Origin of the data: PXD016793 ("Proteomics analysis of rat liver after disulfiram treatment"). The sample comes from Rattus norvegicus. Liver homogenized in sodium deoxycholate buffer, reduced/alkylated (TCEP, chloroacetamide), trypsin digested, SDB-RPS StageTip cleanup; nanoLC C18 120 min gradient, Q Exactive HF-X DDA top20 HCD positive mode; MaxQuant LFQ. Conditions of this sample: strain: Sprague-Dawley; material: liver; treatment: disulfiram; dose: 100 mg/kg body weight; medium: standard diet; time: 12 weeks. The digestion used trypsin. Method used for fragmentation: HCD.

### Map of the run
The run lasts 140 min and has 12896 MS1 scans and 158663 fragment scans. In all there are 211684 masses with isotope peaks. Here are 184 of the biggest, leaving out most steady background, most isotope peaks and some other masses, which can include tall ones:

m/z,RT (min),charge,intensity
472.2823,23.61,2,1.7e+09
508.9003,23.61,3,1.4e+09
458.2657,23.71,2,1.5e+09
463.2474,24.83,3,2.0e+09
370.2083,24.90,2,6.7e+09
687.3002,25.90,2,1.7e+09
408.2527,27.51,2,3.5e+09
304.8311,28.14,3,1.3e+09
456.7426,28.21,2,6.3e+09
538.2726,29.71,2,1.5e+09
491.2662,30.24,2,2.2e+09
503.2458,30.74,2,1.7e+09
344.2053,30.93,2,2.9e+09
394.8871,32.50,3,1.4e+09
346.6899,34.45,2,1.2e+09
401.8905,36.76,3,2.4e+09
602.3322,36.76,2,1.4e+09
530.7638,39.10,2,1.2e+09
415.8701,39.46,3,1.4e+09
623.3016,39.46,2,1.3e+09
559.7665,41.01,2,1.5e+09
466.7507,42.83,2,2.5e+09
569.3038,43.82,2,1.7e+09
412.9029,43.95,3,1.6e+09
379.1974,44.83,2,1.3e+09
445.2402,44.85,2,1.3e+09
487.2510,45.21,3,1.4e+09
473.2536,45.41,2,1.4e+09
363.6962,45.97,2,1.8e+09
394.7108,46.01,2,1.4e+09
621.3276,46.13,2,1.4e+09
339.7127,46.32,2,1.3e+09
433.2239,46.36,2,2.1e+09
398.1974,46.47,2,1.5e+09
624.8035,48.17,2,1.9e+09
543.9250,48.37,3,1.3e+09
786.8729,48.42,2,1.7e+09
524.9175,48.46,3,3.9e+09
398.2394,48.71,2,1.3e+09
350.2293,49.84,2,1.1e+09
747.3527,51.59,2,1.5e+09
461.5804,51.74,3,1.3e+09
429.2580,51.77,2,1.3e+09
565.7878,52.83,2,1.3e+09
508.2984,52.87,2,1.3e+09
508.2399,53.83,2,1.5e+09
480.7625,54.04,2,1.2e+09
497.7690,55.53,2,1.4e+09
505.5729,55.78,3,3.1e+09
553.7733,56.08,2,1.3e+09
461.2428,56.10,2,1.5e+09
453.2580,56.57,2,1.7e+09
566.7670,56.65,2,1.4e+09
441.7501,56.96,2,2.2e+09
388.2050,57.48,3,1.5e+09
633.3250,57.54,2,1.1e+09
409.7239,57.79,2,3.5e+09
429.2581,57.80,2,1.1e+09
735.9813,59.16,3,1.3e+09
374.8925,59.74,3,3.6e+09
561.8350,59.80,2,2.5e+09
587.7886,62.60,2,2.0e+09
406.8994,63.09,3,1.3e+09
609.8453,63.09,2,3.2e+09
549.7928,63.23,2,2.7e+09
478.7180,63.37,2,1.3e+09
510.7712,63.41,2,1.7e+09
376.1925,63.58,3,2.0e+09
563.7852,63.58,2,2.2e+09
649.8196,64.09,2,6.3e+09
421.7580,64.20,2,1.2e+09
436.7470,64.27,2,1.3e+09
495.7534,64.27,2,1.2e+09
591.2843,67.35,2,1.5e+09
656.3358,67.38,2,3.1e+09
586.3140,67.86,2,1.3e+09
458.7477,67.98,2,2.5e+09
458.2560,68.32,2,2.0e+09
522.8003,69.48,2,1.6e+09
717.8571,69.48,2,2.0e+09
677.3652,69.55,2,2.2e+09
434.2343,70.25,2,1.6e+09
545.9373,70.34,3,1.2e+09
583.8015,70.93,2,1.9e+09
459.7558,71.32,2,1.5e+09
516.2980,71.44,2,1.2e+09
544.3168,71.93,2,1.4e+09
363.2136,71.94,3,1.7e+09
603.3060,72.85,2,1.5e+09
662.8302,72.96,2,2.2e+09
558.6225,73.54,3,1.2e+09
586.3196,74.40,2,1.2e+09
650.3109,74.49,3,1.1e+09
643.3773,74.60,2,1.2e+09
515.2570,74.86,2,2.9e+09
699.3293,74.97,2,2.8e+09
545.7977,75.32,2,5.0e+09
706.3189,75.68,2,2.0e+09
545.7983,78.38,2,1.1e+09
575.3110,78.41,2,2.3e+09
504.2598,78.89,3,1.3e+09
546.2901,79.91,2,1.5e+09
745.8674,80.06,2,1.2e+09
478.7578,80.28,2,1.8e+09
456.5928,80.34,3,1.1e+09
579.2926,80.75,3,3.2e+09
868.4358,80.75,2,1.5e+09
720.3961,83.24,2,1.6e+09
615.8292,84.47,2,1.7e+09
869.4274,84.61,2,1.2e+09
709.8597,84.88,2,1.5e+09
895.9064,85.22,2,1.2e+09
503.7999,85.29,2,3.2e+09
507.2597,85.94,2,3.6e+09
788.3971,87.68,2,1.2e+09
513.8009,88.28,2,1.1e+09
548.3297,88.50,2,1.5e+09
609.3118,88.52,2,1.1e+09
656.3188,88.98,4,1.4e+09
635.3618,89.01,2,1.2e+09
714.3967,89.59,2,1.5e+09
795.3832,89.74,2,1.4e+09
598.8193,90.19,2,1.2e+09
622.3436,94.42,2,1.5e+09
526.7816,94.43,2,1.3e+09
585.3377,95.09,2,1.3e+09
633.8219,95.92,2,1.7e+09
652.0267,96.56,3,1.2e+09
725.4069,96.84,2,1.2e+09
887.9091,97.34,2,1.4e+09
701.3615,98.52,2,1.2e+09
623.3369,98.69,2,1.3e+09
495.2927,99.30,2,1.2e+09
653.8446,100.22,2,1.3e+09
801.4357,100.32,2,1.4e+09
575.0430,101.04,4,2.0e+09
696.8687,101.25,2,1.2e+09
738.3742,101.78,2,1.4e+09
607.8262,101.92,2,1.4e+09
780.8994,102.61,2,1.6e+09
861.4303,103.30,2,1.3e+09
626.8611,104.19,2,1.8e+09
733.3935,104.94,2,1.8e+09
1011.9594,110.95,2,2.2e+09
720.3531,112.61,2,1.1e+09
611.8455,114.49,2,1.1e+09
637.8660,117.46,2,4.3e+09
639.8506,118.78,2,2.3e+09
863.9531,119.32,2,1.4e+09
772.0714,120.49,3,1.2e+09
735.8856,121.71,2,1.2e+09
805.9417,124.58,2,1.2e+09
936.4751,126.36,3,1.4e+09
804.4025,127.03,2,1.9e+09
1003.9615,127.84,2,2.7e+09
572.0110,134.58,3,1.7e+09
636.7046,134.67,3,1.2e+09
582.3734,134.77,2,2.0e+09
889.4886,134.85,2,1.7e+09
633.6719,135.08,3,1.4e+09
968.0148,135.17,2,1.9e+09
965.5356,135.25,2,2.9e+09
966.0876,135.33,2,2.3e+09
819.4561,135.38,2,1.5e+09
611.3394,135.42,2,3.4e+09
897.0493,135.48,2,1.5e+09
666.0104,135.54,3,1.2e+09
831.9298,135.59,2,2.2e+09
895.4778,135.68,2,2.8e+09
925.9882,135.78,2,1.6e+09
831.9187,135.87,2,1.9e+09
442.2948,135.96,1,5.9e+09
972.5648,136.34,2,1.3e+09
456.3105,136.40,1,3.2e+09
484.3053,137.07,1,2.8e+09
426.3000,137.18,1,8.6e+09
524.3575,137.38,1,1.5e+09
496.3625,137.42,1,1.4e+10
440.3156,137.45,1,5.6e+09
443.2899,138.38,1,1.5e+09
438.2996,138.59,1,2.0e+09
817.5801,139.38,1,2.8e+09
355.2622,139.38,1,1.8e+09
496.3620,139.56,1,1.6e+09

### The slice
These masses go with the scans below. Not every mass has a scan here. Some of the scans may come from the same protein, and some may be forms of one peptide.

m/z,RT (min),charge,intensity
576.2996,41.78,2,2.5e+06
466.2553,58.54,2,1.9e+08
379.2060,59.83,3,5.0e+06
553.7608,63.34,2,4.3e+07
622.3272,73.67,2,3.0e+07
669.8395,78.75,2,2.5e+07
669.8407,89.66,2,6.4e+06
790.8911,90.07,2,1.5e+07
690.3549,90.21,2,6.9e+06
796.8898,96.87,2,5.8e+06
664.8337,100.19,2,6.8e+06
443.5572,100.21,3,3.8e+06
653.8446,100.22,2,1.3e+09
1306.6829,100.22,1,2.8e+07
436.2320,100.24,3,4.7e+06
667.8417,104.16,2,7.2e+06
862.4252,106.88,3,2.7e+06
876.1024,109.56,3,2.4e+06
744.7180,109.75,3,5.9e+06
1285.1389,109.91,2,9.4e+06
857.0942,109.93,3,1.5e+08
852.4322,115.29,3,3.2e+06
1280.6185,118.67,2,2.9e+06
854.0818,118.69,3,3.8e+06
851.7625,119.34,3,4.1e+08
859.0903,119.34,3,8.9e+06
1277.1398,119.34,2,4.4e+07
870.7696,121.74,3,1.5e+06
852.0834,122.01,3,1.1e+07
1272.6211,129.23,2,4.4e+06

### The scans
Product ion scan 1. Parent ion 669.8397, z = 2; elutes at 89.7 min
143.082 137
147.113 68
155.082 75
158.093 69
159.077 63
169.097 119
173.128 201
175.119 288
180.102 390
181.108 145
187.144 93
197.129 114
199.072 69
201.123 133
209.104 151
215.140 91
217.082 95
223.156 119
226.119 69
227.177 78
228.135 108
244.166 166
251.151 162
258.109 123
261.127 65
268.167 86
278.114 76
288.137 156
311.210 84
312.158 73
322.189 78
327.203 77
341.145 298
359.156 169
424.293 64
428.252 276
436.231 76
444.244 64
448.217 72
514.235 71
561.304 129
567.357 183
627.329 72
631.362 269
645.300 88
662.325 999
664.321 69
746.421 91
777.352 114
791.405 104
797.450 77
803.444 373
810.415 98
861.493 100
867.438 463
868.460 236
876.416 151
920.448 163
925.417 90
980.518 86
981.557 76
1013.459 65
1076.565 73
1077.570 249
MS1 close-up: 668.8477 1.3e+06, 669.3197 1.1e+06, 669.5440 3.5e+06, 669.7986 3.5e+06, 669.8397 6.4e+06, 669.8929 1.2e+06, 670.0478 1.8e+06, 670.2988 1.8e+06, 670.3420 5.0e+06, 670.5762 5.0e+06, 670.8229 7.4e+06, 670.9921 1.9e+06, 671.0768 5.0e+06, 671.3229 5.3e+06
First choice: AADTIGYPVM[+31.9898]IR
Match confidence: probable, 85%
Lower-ranked matches: none
Peak assignments:
143.082: b2
158.093: y1-17
175.119: y1
258.109: b3
341.145: b4-18
359.156: b4
810.415: y6
867.438: y7
980.518: y8

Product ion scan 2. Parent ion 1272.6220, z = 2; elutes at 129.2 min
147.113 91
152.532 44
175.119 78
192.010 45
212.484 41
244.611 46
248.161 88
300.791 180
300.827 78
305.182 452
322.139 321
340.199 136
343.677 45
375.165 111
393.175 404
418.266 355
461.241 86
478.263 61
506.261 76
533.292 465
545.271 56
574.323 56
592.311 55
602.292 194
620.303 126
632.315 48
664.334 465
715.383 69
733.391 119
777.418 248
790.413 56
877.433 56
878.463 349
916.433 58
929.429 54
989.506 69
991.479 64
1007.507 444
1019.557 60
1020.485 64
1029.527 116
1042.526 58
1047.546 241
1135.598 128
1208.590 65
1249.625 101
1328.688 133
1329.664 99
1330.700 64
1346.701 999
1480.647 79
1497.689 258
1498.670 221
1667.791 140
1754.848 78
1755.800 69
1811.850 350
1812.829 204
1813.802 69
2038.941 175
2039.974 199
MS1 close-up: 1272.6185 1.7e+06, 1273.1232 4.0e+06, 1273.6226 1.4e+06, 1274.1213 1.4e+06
First choice: SAYALGGLGSGIC[+47.9847]PNKETLMDLGTK
Match confidence: probable, 90%
Lower-ranked matches: none
Peak assignments:
147.113: y1
248.161: y2
305.182: y3
322.139: b3
340.199: int PNK
375.165: b4-18
393.175: b4
418.266: y4
478.263: a5
506.261: b5
533.292: y5
545.271: b6-18
592.311: a7
602.292: b7-18
620.303: b7
664.334: y6
715.383: b8-18
733.391: b8
777.418: y7
790.413: b9
877.433: b10
878.463: y8
989.506: y9-18
991.479: y19^2
1007.507: y9
1019.557: a12
1029.527: b12-18
1047.546: b12
1135.598: y10
1328.688: y12-18
1329.664: y12-17
1346.701: y12
1480.647: y13-17
1497.689: y13
1667.791: y15
1754.848: y16
1811.850: y17

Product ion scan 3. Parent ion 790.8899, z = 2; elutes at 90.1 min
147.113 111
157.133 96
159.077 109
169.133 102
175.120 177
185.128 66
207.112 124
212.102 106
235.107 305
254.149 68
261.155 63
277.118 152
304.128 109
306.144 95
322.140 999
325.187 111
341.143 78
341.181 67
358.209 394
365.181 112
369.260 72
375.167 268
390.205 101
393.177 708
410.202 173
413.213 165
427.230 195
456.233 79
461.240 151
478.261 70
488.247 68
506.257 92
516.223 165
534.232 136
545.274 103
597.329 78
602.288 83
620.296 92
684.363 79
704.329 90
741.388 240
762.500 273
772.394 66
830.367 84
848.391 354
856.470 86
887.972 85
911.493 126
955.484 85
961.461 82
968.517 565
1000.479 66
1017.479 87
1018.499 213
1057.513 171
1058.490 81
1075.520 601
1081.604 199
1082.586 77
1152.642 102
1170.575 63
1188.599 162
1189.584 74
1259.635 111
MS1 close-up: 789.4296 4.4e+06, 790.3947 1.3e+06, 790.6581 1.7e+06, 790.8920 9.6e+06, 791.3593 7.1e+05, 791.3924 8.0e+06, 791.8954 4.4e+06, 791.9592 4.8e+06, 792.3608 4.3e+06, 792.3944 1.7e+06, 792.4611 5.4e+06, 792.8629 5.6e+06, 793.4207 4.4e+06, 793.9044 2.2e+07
Compared with scan 2, this peptide measures about 963.46 Da lighter. Recurring here: that scan's b3, b4, b5, b7 and y1. Moved by the same mass: that scan's y13 to 534.232 (y4 here), y15 to 704.329 (y6 here), y17 to 848.391 (y8 here).
First choice: SAYALGGLGSGIC[+57.0215]P[+15.9949]NK
Match confidence: uncertain, 55%
Lower-ranked matches: none
Peak assignments:
147.113: y1
157.133: int AL-28
159.077: b2
185.128: int AL
207.112: int AY-28
235.107: int AY
261.155: y2
304.128: b3-18
306.144: int AYA
322.140: b3
365.181: a4
375.167: b4-18
393.177: b4
478.261: a5
488.247: b5-18
506.257: b5
516.223: y4-18
534.232: y4
545.274: b6-18
602.288: b7-18
620.296: b7
704.329: y6
772.394: b9-18
830.367: y8-18
848.391: y8
961.461: y9
1000.479: y10-18
1018.499: y10
1057.513: y11-18
1058.490: y11-17
1075.520: y11
1170.575: y12-18
1188.599: y12
1189.584: b13-18
1259.635: y13

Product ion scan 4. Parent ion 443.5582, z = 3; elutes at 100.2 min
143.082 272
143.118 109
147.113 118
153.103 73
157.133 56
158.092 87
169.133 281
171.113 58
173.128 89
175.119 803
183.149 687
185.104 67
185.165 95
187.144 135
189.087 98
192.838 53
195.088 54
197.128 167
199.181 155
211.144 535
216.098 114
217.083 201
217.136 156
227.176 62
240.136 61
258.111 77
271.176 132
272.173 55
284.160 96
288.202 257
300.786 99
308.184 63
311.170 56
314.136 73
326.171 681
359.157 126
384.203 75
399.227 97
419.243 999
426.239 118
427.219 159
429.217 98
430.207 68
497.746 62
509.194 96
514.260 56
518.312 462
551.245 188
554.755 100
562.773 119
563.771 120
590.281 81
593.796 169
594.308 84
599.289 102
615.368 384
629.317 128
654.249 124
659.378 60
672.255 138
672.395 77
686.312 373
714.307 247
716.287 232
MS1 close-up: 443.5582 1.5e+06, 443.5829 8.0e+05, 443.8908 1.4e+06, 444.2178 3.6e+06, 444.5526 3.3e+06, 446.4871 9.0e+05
First choice: no confident match

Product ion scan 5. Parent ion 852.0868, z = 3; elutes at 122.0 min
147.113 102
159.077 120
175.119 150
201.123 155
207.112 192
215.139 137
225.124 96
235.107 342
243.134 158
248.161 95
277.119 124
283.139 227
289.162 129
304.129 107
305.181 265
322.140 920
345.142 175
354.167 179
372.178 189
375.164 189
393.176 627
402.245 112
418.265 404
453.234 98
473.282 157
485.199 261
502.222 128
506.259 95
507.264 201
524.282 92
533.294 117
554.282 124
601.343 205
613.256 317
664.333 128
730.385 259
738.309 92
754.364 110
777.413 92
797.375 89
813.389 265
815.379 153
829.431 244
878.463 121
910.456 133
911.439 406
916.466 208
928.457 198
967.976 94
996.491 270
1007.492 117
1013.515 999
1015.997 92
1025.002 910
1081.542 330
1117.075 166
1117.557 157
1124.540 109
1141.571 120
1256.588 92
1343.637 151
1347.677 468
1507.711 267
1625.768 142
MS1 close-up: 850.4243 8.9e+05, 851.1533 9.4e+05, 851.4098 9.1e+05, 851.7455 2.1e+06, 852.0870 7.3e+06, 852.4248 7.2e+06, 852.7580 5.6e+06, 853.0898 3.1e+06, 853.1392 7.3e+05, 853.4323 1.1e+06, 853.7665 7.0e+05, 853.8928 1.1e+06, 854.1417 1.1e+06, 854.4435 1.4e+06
Compared with scan 2, this peptide measures about 10.01 Da heavier. The peaks in common include that scan's y1, y2, y3, y4, y5, y6, y7 and y8. Moved by the same mass, divided by the ion's charge: that scan's y13 to 1507.711, y19^2 to 996.491.
First choice: SAYALGGLGSGIC[+57.0215]PN[+0.9840]KETLMDLGTK
Match confidence: probable, 95%
Lower-ranked matches: none
Peak assignments:
147.113: y1
159.077: b2
201.123: y4-17^2
207.112: int AY-28
215.139: int TL
235.107: int AY
248.161: y2
304.129: b3-18
305.181: y3
322.140: b3
375.164: b4-18
393.176: b4
418.265: y4
506.259: b5
533.294: y5
664.333: y6
754.364: y13^2
777.413: y7
878.463: y8
911.439: y17^2
967.976: y18^2
996.491: y19^2
1015.997: y20-18^2
1025.002: y20^2
1081.542: y21^2
1117.075: y22^2
1347.677: y12
1507.711: y13

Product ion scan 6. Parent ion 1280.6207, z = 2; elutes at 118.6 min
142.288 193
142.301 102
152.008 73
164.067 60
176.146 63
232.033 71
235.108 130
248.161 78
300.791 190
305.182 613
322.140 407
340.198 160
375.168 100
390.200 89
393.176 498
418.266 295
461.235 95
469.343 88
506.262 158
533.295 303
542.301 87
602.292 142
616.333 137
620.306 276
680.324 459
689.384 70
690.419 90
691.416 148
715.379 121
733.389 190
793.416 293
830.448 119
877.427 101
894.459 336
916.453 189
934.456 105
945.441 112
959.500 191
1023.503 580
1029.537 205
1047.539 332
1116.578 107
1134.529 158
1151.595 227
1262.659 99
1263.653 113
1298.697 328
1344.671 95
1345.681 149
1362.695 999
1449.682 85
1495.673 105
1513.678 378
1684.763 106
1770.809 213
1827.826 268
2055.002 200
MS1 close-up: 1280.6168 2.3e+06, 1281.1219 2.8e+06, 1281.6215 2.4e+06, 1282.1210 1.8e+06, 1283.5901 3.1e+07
Relative to scan 2, the neutral mass is about 16.00 Da heavier. Shared peaks include that scan's b7, b8, b10, b12, y2, y3, y4 and y5. Shifted by that mass: that scan's y6 to 680.324, y7 to 793.416, y8 to 894.459, y9 to 1023.503, y10 to 1151.595.
First choice: SAYALGGLGSGIC[+47.9847]PNKETLM[+15.9949]DLGTK
Match confidence: probable, 90%
Lower-ranked matches: none
Peak assignments:
235.108: int AY
248.161: y2
305.182: y3
322.140: b3
340.198: int PNK
375.168: b4-18
393.176: b4
418.266: y4
506.262: b5
533.295: y5
602.292: b7-18
616.333: y6-64
620.306: b7
680.324: y6
715.379: b8-18
733.389: b8
793.416: y7
877.427: b10
894.459: y8
916.453: b11-18
934.456: b11
959.500: y9-64
1023.503: y9
1029.537: b12-18
1047.539: b12
1151.595: y10
1298.697: y12-64
1344.671: y12-18
1345.681: y12-17
1362.695: y12
1449.682: y13-64
1495.673: y13-18
1513.678: y13
1770.809: y16
1827.826: y17
2055.002: y20

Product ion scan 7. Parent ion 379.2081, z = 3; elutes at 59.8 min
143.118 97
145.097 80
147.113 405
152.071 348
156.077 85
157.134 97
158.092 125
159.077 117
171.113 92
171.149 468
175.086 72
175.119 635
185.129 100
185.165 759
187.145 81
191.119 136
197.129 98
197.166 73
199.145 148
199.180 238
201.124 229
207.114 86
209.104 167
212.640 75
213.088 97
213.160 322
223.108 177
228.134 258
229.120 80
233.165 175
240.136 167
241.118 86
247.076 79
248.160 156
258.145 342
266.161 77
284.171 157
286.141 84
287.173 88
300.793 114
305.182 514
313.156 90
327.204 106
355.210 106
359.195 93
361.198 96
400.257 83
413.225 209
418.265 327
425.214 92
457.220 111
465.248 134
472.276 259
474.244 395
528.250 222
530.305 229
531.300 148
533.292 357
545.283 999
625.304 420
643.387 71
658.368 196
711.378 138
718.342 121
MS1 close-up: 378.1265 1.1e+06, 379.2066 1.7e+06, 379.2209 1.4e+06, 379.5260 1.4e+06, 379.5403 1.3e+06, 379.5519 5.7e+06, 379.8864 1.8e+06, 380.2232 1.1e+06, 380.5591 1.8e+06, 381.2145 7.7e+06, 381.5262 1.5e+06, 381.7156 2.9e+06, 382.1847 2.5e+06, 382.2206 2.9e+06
Compared with scan 2, the neutral mass is about 1408.63 Da lighter. Shared peaks include scan 2's y1, y2, y3, y4 and y5.
First choice: KETLMDLGTK
Match confidence: secure, 99%
Lower-ranked matches: none
Peak assignments:
147.113: y1
201.124: y4-17^2
240.136: b2-18
241.118: b2-17
248.160: y2
258.145: b2
286.141: int DLG
287.173: y3-18
305.182: y3
359.195: b3
400.257: y4-18
418.265: y4
472.276: b4
533.292: y5
718.342: b6

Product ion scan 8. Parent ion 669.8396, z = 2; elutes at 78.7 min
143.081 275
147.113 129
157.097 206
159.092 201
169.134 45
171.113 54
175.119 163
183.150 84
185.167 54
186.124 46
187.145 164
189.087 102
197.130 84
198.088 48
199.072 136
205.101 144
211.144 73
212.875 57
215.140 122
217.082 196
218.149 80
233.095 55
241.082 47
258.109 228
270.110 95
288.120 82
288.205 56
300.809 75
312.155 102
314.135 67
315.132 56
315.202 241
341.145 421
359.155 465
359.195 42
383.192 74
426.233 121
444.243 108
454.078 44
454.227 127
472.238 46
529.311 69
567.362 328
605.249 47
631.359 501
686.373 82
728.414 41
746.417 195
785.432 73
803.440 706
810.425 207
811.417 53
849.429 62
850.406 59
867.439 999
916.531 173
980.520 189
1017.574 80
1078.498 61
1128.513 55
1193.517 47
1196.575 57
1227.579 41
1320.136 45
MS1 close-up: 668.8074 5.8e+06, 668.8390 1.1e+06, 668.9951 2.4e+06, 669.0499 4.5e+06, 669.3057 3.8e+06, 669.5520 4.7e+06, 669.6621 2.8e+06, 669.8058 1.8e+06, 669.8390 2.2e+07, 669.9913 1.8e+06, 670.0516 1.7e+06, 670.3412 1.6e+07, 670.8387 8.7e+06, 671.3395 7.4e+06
The same precursor as scan 1, but 11 min earlier. The peaks in common include that scan's b2, b3, b4, y1, y6, y7 and y8.
First choice: AADTIGYPVM[+31.9898]IR
Match confidence: probable, 85%
Lower-ranked matches: none
Peak assignments:
143.081: b2
175.119: y1
258.109: b3
270.110: int ADT-18
288.120: int ADT
288.205: y2
341.145: b4-18
359.155: b4
444.243: a5
454.227: b5-18
472.238: b5
810.425: y6
850.406: y7-17
867.439: y7
980.520: y8
1196.575: y10

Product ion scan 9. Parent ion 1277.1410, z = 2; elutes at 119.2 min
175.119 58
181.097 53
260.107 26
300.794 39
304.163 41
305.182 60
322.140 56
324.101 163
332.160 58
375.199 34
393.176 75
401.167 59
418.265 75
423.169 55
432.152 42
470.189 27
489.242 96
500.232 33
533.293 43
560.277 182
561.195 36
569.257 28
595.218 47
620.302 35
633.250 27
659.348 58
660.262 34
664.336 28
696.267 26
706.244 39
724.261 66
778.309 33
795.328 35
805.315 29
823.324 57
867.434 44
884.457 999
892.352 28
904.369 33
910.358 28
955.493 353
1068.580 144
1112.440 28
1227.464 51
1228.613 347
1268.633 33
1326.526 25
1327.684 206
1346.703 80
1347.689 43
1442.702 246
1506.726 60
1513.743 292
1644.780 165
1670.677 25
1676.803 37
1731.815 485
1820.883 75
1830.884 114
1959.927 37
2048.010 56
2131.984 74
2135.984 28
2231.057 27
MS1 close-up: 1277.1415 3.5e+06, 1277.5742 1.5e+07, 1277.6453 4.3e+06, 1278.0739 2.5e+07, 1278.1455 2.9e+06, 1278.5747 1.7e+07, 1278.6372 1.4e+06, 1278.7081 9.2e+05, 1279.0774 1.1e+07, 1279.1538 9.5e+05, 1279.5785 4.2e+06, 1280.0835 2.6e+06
Against scan 5, the neutral mass is about 0.97 Da lighter. Shared peaks include scan 5's b3, b4, y3, y4, y5 and y6. Moved by the same mass: scan 5's y12 to 1346.703, y13 to 1506.726.
First choice: SAYALGGLGSGIC[+57.0215]PNKETLMDLGTK
Match confidence: probable, 90%
Lower-ranked matches: none
Peak assignments:
305.182: y3
322.140: b3
393.176: b4
418.265: y4
533.293: y5
620.302: b7
664.336: y6
1268.633: precursor-17^2
1346.703: y12
1506.726: y13
1820.883: y17
2048.010: y20

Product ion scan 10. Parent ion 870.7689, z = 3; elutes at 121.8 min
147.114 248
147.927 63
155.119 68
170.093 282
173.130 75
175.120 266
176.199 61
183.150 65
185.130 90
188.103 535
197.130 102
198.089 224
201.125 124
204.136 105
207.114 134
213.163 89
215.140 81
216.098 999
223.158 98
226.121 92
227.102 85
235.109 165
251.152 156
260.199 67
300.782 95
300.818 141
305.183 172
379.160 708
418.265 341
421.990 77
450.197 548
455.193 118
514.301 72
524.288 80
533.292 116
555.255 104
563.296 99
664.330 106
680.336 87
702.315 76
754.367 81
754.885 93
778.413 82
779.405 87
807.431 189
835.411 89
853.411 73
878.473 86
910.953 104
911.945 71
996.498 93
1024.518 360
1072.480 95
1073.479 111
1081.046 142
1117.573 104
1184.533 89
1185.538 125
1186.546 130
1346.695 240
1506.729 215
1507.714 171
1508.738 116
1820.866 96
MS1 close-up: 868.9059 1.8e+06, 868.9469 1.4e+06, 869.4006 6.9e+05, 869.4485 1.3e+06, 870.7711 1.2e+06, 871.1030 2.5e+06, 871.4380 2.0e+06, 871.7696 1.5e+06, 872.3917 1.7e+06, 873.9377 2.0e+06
Against scan 9, this peptide measures about 57.02 Da heavier. Recurring here: scan 9's y3, y4, y5, y6, y12, y13 and y17. Shifted by that mass: that scan's b3 to 379.160, b4 to 450.197.
First choice: [+57.0215]-SAYALGGLGSGIC[+57.0215]PNKETLMDLGTK
Match confidence: favoured, 75%
Lower-ranked matches: none
Peak assignments:
147.114: y1
185.130: int AL
188.103: a2
197.130: int TL-18
198.089: b2-18
201.125: y4-17^2
207.114: int AY-28
215.140: int TL
216.098: b2
235.109: int AY
305.183: y3
379.160: b3
418.265: y4
450.197: b4
533.292: y5
664.330: y6
878.473: y8
910.953: y17^2
1024.518: y20^2
1081.046: y21^2
1117.573: y10-18
1346.695: y12
1506.729: y13
1820.866: y17

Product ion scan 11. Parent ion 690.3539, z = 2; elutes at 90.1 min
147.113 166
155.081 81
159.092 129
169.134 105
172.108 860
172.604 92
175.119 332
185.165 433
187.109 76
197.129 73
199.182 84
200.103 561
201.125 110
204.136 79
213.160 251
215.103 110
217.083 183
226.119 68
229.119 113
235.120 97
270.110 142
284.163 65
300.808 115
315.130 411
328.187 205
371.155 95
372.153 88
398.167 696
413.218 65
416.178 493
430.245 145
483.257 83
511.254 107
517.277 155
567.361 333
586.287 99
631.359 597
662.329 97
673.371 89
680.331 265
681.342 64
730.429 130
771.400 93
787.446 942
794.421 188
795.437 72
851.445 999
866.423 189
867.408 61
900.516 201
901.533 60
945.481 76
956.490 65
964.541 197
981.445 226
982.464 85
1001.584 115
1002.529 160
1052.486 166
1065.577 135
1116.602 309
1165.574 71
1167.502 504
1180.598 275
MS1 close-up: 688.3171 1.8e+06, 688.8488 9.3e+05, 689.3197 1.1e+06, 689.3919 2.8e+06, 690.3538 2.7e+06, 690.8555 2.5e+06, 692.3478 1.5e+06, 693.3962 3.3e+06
First choice: [+57.0215]-AADTIGYPVM[+15.9949]IR
Match confidence: favoured, 70%
Lower-ranked matches: none
Peak assignments:
169.134: int PV-28
172.108: a2
175.119: y1
197.129: int PV
200.103: b2
217.083: int DT
315.130: b3
398.167: b4-18
416.178: b4
511.254: b5-18
517.277: y4-17
567.361: y5-64
586.287: b6
631.359: y5
681.342: precursor-18^2
730.429: y6-64
787.446: y7-64
794.421: y6
851.445: y7
1001.584: y9-64
1065.577: y9
1116.602: y10-64
1180.598: y10

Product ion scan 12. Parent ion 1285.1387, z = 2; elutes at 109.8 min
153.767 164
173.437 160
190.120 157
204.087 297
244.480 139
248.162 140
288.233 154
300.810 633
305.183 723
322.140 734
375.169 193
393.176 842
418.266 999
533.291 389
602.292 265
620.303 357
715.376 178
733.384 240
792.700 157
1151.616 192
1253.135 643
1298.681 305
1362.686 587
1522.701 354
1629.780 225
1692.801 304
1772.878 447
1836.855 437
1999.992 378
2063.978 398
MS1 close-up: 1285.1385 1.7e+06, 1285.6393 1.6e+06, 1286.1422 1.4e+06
Relative to scan 6, the neutral mass is about 9.04 Da heavier. Shared peaks include that scan's b7, b8, y2, y3, y4, y5, y10 and y12. Shifted by that mass: that scan's y13 to 1522.701, y17 to 1836.855.
First choice: SAYALGGLGSGIC[+57.0215]PNKETLM[+15.9949]DLGTK
Match confidence: secure, 99%
Lower-ranked matches: none
Peak assignments:
248.162: y2
305.183: y3
322.140: b3
375.169: b4-18
393.176: b4
418.266: y4
533.291: y5
602.292: b7-18
620.303: b7
715.376: b8-18
733.384: b8
1151.616: y10
1253.135: precursor-64^2
1362.686: y12
1522.701: y13
1692.801: y15
1772.878: y17-64
1836.855: y17
1999.992: y20-64
2063.978: y20

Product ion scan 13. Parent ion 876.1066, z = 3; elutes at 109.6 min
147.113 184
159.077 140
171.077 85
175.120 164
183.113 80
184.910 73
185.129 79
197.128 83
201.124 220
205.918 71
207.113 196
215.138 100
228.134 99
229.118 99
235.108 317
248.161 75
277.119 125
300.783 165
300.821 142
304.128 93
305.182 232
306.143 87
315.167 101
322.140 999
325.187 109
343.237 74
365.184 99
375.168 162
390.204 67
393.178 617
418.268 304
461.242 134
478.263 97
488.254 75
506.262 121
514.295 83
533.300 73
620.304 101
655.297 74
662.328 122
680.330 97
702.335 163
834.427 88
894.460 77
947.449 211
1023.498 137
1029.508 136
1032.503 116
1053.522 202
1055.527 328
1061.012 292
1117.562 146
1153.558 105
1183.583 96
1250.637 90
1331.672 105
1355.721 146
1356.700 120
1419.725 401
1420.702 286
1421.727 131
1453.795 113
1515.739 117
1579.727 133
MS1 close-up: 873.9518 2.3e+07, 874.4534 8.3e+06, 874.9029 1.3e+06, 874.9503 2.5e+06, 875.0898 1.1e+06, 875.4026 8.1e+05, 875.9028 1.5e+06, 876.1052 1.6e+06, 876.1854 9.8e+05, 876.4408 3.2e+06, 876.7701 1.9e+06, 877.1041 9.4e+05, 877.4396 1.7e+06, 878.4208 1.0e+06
First choice: SAYALGGLGSGIC[+57.0215]PNK[+57.0215]ETLM[+15.9949]DLGTK
Match confidence: uncertain, 40%
Lower-ranked matches: none
Peak assignments:
147.113: y1
159.077: b2
185.129: int AL
197.128: int TL-18
201.124: y4-17^2
207.113: int AY-28
215.138: int TL
228.134: int LGG
229.118: int DL
235.108: int AY
248.161: y2
304.128: b3-18
305.182: y3
306.143: int AYA
315.167: int K[+57.0215]E
322.140: b3
365.184: a4
375.168: b4-18
393.178: b4
418.268: y4
478.263: a5
488.254: b5-18
506.262: b5
533.300: y5
620.304: b7
662.328: y6-18
680.330: y6
894.460: y8
947.449: y17^2
1023.498: y9
1032.503: y19^2
1061.012: y20^2
1117.562: y21^2
1355.721: y12-64
1419.725: y12
1515.739: y13-64
1579.727: y13

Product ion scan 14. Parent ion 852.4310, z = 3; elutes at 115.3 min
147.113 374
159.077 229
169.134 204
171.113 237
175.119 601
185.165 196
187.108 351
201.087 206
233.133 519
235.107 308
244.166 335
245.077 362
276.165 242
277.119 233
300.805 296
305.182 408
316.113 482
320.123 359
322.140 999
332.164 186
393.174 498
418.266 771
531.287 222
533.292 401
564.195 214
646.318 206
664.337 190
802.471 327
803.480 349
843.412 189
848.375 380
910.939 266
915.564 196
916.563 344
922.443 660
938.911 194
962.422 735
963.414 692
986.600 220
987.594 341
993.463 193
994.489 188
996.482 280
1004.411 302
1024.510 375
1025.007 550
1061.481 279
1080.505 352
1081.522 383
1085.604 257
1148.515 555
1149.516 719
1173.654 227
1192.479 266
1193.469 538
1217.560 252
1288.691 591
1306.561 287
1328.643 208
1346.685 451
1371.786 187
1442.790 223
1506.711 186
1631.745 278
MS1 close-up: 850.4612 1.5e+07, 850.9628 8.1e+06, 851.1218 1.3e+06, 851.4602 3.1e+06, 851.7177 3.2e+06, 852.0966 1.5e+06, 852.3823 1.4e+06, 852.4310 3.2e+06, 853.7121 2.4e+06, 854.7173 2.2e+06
First choice: SAYALGGLGSGIC[+57.0215]PNKETLMDLGTK selected as M+2
Match confidence: secure, 99%
Lower-ranked matches: none
Peak assignments:
147.113: y1
159.077: b2
305.182: y3
322.140: b3
393.174: b4
418.266: y4
533.292: y5
646.318: y6-18
664.337: y6
910.939: y17^2
1024.510: y20^2
1025.007: y20^2 isotope
1346.685: y12
1506.711: y13

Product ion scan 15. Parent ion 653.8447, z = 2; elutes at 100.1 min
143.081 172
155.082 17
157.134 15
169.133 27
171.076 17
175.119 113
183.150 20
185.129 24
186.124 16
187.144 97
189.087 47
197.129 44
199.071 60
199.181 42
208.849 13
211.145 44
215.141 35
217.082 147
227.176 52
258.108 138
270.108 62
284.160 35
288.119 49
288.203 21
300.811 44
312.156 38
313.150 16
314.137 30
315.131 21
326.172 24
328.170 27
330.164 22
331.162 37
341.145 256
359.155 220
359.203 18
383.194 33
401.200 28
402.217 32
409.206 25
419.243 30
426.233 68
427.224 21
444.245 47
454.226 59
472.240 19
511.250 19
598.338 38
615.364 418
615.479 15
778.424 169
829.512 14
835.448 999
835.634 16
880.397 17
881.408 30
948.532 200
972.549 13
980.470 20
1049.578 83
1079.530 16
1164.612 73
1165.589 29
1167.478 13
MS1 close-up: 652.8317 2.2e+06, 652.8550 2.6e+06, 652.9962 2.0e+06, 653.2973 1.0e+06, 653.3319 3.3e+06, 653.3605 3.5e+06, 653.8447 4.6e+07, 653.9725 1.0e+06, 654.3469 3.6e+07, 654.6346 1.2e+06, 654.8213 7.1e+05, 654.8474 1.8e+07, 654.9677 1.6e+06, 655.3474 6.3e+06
Relative to scan 8, the neutral mass is about 31.99 Da lighter. The peaks in common include scan 8's b2, b3, b4, b5, y1 and y2. Shifted by that mass: that scan's y6 to 778.424, y7 to 835.448, y8 to 948.532.
First choice: AADTIGYPVMIR
Match confidence: secure, 99%
Lower-ranked matches: none
Peak assignments:
143.081: b2
169.133: int PV-28
175.119: y1
187.144: int TI-28
189.087: int DT-28
197.129: int PV
199.071: int DT-18
215.141: int TI
217.082: int DT
258.108: b3
270.108: int ADT-18
288.119: int ADT
288.203: y2
312.156: int DTI-18
328.170: int PVM
330.164: int DTI
331.162: a4
341.145: b4-18
359.155: b4
401.200: int ADTI
402.217: y3-17
419.243: y3
444.245: a5
454.226: b5-18
472.240: b5
511.250: b6-18
598.338: y5-17
615.364: y5
778.424: y6
835.448: y7
948.532: y8
1049.578: y9
1164.612: y10

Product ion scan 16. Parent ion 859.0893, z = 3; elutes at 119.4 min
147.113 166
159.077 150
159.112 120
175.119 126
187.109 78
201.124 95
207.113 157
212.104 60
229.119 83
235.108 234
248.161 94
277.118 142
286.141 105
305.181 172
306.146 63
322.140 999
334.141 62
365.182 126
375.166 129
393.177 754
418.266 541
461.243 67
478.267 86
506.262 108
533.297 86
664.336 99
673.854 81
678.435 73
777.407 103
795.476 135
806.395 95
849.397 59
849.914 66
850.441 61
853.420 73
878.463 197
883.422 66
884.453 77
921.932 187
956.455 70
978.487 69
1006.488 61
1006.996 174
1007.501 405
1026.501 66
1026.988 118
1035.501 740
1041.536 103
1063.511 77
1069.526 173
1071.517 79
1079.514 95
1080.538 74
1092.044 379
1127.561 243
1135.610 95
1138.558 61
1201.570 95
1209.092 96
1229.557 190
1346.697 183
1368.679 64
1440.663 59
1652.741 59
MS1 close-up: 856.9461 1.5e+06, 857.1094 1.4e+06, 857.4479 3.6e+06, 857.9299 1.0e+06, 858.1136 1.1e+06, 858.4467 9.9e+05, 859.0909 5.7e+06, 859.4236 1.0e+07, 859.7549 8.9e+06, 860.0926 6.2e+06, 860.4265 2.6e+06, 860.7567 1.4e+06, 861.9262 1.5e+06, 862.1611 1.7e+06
First choice: no confident match

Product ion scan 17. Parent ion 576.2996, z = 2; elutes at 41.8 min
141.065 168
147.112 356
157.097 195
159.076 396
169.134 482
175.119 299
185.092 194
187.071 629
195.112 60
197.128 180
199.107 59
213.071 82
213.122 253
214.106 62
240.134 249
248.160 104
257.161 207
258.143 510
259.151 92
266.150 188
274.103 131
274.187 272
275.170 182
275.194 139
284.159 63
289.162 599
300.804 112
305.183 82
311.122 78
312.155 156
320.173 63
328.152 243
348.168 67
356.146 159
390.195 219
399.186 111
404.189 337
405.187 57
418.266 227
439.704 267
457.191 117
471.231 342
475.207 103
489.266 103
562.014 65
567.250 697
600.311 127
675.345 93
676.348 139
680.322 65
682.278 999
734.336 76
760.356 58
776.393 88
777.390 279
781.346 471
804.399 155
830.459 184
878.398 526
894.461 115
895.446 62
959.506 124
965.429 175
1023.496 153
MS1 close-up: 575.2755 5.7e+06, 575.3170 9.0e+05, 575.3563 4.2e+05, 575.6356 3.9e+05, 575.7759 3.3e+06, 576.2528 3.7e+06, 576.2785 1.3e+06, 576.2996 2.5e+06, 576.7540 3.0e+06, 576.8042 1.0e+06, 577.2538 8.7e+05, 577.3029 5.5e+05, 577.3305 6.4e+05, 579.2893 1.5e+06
Relative to scan 7, this peptide measures about 15.98 Da heavier. Recurring here: that scan's b2, y1, y2, y3 and y4. Moved by the same mass: scan 7's b6 to 734.336.
First choice: KETLM[+15.9949]DLGTK
Match confidence: probable, 85%
Lower-ranked matches: none
Peak assignments:
147.112: y1
240.134: b2-18
248.160: y2
258.143: b2
305.183: y3
418.266: y4
680.322: y6
734.336: b6
776.393: y7-17
830.459: y8-64
894.461: y8
959.506: y9-64
1023.496: y9

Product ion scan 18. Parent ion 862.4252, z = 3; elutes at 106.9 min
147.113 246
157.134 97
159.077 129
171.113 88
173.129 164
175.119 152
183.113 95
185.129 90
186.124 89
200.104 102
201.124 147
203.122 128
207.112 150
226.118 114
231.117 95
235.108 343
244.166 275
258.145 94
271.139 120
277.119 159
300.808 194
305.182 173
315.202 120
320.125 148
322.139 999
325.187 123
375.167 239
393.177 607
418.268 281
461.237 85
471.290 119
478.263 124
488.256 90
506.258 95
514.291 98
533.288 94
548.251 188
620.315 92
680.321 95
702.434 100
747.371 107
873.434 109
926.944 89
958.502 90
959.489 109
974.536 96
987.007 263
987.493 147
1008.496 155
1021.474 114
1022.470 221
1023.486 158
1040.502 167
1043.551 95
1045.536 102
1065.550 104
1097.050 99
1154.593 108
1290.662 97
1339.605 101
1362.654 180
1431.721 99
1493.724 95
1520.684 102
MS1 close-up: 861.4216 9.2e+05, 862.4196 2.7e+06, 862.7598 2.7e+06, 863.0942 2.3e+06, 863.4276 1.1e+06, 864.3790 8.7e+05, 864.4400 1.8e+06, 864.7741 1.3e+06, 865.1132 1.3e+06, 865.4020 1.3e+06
Against scan 12, this peptide measures about 15.99 Da heavier. The peaks in common include scan 12's b3, b4, b7, y3, y4 and y5.
First choice: SAYALGGLGSGIC[+57.0215]P[+15.9949]NKETLM[+15.9949]DLGTK
Match confidence: favoured, 65%
Lower-ranked matches: none
Peak assignments:
147.113: y1
157.134: int AL-28
159.077: b2
171.113: int LG
185.129: int AL
201.124: y4-17^2
207.112: int AY-28
235.108: int AY
258.145: y5-18^2
305.182: y3
322.139: b3
375.167: b4-18
393.177: b4
418.268: y4
478.263: a5
488.256: b5-18
506.258: b5
533.288: y5
620.315: b7
680.321: y6
926.944: y17^2
1023.486: y9
1040.502: y20^2
1097.050: y21^2
1520.684: y13-18

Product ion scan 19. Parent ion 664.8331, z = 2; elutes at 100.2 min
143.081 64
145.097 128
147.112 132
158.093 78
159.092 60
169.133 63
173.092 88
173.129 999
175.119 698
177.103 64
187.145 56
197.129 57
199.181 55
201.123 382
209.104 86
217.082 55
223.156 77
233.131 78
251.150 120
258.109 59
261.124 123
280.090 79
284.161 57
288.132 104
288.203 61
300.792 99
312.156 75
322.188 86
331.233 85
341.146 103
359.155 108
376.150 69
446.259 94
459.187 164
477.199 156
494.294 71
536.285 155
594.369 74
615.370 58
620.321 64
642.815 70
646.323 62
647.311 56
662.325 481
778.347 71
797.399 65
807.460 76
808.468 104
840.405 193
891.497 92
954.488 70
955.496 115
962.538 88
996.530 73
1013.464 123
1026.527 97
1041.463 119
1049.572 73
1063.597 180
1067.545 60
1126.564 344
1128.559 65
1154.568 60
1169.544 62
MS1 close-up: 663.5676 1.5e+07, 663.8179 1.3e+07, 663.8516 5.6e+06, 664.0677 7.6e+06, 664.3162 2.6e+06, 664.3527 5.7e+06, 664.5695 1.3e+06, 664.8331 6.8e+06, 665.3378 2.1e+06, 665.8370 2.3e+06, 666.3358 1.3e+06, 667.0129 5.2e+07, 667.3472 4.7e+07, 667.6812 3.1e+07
First choice: unknown

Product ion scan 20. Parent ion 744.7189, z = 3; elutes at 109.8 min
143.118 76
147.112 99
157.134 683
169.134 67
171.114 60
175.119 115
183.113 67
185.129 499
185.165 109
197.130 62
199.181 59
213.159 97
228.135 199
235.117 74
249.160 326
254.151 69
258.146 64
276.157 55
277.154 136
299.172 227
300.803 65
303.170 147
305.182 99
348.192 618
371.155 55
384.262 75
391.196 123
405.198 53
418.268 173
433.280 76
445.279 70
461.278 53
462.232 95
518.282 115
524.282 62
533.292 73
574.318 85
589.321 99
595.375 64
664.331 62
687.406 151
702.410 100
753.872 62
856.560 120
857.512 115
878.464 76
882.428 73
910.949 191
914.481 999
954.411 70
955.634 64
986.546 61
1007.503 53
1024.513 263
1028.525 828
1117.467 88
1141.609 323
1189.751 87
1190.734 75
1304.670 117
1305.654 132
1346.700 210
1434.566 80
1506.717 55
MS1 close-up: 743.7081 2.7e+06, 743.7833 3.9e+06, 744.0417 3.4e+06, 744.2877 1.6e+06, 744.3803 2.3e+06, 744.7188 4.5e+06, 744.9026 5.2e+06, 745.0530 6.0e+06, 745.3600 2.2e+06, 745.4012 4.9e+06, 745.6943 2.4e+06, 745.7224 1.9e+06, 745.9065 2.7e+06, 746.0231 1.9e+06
Compared with scan 9, this peptide measures about 321.13 Da lighter. Shared peaks include that scan's y3, y4, y5, y6, y12 and y13. Moved by the same mass: scan 9's b7 to 299.172 (b4 here).
First choice: ALGGLGSGIC[+57.0215]PNKETLMDLGTK
Match confidence: secure, 99%
Lower-ranked matches: none
Peak assignments:
147.112: y1
157.134: a2
185.129: b2
228.135: int LGG
258.146: y5-18^2
299.172: b4
305.182: y3
418.268: y4
533.292: y5
664.331: y6
753.872: y13^2
878.464: y8
882.428: y16^2
910.949: y17^2
1007.503: y9
1024.513: y20^2
1346.700: y12
1506.717: y13

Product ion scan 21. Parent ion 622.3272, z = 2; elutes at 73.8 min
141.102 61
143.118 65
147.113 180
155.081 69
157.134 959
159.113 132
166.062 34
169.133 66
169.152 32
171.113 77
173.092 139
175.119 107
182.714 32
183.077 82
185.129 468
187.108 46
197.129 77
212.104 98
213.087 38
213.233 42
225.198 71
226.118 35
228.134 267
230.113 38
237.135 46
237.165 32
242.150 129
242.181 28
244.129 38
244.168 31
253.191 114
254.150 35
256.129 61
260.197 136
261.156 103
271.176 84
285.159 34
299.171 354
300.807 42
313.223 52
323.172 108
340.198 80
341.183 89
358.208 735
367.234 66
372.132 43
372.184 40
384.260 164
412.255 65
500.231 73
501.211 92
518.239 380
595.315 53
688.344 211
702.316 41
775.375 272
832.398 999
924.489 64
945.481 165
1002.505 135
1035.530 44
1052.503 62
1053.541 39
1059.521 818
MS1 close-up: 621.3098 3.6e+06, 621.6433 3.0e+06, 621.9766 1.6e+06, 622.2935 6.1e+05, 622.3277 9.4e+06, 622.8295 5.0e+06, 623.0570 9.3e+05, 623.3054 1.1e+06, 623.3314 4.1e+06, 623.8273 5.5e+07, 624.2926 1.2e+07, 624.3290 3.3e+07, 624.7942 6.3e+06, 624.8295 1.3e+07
Against scan 20, this peptide measures about 988.50 Da lighter. Shared peaks include that scan's b2, b4 and y1. Moved by the same mass: that scan's y12 to 358.208 (y3 here).
First choice: ALGGLGSGIC[+57.0215]PNK
Match confidence: secure, 99%
Lower-ranked matches: none
Peak assignments:
143.118: int LG-28
147.113: y1
157.134: a2
171.113: int LG
185.129: b2
212.104: int PN
228.134: int LGG
242.150: b3
244.129: y2-17
261.156: y2
271.176: a4
299.171: b4
340.198: y3-18
341.183: y3-17
358.208: y3
372.132: int C[+57.0215]PN
384.260: a5
412.255: b5
500.231: y4-18
501.211: y4-17
518.239: y4
595.315: b8-18
688.344: y6
775.375: y7
832.398: y8
945.481: y9
1002.505: y10
1059.521: y11

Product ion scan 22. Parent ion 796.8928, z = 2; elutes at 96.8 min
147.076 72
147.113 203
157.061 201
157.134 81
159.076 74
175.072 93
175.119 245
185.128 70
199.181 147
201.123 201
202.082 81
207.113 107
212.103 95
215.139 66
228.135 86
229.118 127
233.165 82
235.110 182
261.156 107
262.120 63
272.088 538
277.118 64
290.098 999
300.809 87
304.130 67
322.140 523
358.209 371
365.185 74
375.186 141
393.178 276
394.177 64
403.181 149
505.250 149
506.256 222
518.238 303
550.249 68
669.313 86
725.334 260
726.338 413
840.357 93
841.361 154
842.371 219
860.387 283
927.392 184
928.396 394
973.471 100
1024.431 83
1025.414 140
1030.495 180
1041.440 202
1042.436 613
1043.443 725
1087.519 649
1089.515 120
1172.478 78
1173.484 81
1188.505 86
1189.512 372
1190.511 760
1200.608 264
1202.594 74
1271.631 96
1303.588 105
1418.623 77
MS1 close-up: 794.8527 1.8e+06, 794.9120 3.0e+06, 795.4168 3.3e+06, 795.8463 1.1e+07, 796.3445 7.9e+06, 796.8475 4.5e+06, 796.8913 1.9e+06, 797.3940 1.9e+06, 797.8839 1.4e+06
Against scan 21, the neutral mass is about 349.13 Da heavier. Recurring here: scan 21's y1, y2, y3 and y4.
First choice: SAYALGGLGS[+27.9949]GIC[+57.0215]PNK
Match confidence: probable, 85%
Lower-ranked matches: none
Peak assignments:
147.113: y1
159.076: b2
228.135: int LGG
261.156: y2
304.130: b3-18
322.140: b3
358.209: y3
365.185: a4
393.178: b4
506.256: b5
518.238: y4
842.371: y8-18
860.387: y8
973.471: y9
1030.495: y10
1087.519: y11
1200.608: y12
1271.631: y13

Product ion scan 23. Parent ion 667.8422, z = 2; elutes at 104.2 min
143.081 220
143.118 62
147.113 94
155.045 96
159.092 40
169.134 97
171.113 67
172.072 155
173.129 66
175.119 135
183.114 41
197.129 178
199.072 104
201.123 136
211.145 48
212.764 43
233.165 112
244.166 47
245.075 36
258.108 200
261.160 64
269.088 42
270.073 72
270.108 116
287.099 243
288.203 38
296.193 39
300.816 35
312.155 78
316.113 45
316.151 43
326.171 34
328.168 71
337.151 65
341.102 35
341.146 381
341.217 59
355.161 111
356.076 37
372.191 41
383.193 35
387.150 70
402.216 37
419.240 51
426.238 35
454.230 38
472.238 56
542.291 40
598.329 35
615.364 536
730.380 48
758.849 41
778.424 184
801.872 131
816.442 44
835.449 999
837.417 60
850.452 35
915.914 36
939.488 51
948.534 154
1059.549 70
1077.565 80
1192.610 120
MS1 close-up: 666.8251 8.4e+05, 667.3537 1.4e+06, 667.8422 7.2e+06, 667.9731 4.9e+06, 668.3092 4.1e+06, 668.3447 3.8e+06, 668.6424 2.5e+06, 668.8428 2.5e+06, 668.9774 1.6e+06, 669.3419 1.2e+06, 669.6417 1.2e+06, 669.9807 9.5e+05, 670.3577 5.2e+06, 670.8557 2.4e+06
Compared with scan 15, this peptide measures about 28.00 Da heavier. Recurring here: scan 15's b3, y1, y2, y3, y5, y6, y7 and y8. Moved by the same mass: that scan's b4 to 387.150, y10 to 1192.610.
First choice: AADT[+27.9949]IGYPVMIR
Match confidence: probable, 90%
Lower-ranked matches: none
Peak assignments:
143.081: b2
143.118: int IG-28
169.134: int PV-28
171.113: int IG
175.119: y1
197.129: int PV
245.075: int DT[+27.9949]
258.108: b3
288.203: y2
316.113: int ADT[+27.9949]
328.168: int PVM
387.150: b4
402.216: y3-17
419.240: y3
615.364: y5
778.424: y6
835.449: y7
948.534: y8
1192.610: y10

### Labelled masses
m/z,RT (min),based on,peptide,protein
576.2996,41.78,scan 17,KETLM[+15.9949]DLGTK,Cps1
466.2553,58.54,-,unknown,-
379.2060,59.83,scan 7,KETLMDLGTK,Cps1
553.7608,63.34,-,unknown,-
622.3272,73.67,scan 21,ALGGLGSGIC[+57.0215]PNK,Cps1
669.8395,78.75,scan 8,AADTIGYPVM[+31.9898]IR,Cps1
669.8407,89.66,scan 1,AADTIGYPVM[+31.9898]IR,Cps1
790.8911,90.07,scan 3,SAYALGGLGSGIC[+57.0215]P[+15.9949]NK (uncertain),"Cps1, if the peptide is right"
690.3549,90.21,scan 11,[+57.0215]-AADTIGYPVM[+15.9949]IR (uncertain),"Cps1, if the peptide is right"
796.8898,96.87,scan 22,SAYALGGLGS[+27.9949]GIC[+57.0215]PNK,Cps1
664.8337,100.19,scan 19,unknown,-
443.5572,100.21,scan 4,unknown,-
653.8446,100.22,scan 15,AADTIGYPVMIR,Cps1
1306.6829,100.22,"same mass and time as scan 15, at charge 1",AADTIGYPVMIR,Cps1
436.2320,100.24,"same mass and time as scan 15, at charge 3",AADTIGYPVMIR,Cps1
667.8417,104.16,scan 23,AADT[+27.9949]IGYPVMIR,Cps1
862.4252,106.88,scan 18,SAYALGGLGSGIC[+57.0215]P[+15.9949]NKETLM[+15.9949]DLGTK (uncertain),"Cps1, if the peptide is right"
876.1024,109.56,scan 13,SAYALGGLGSGIC[+57.0215]PNK[+57.0215]ETLM[+15.9949]DLGTK (only a guess),"Cps1, if the peptide is right"
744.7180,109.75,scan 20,ALGGLGSGIC[+57.0215]PNKETLMDLGTK,Cps1
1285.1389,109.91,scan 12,SAYALGGLGSGIC[+57.0215]PNKETLM[+15.9949]DLGTK,Cps1
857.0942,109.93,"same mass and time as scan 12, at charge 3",SAYALGGLGSGIC[+57.0215]PNKETLM[+15.9949]DLGTK,Cps1
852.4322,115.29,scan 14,SAYALGGLGSGIC[+57.0215]PNKETLMDLGTK selected as M+2,Cps1
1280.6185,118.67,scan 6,SAYALGGLGSGIC[+47.9847]PNKETLM[+15.9949]DLGTK,Cps1
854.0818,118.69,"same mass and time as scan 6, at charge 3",SAYALGGLGSGIC[+47.9847]PNKETLM[+15.9949]DLGTK,Cps1
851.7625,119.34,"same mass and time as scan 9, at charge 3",SAYALGGLGSGIC[+57.0215]PNKETLMDLGTK,Cps1
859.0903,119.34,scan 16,unknown,-
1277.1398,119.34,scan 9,SAYALGGLGSGIC[+57.0215]PNKETLMDLGTK,Cps1
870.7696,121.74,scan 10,[+57.0215]-SAYALGGLGSGIC[+57.0215]PNKETLMDLGTK (uncertain),"Cps1, if the peptide is right"
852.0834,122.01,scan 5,SAYALGGLGSGIC[+57.0215]PN[+0.9840]KETLMDLGTK,Cps1
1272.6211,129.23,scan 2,SAYALGGLGSGIC[+47.9847]PNKETLMDLGTK,Cps1

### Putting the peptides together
- Scans 1, 2, 5, 6, 7, 8, 9, 12, 14, 15, 17, 20, 21, 22 and 23: 6 peptides of Carbamoyl-phosphate synthase [ammonia], mitochondrial (Cps1, P07756). These scans cover residues 576-612 of its 1500 residues. Scans 3, 10, 11, 13 and 18 may belong here too.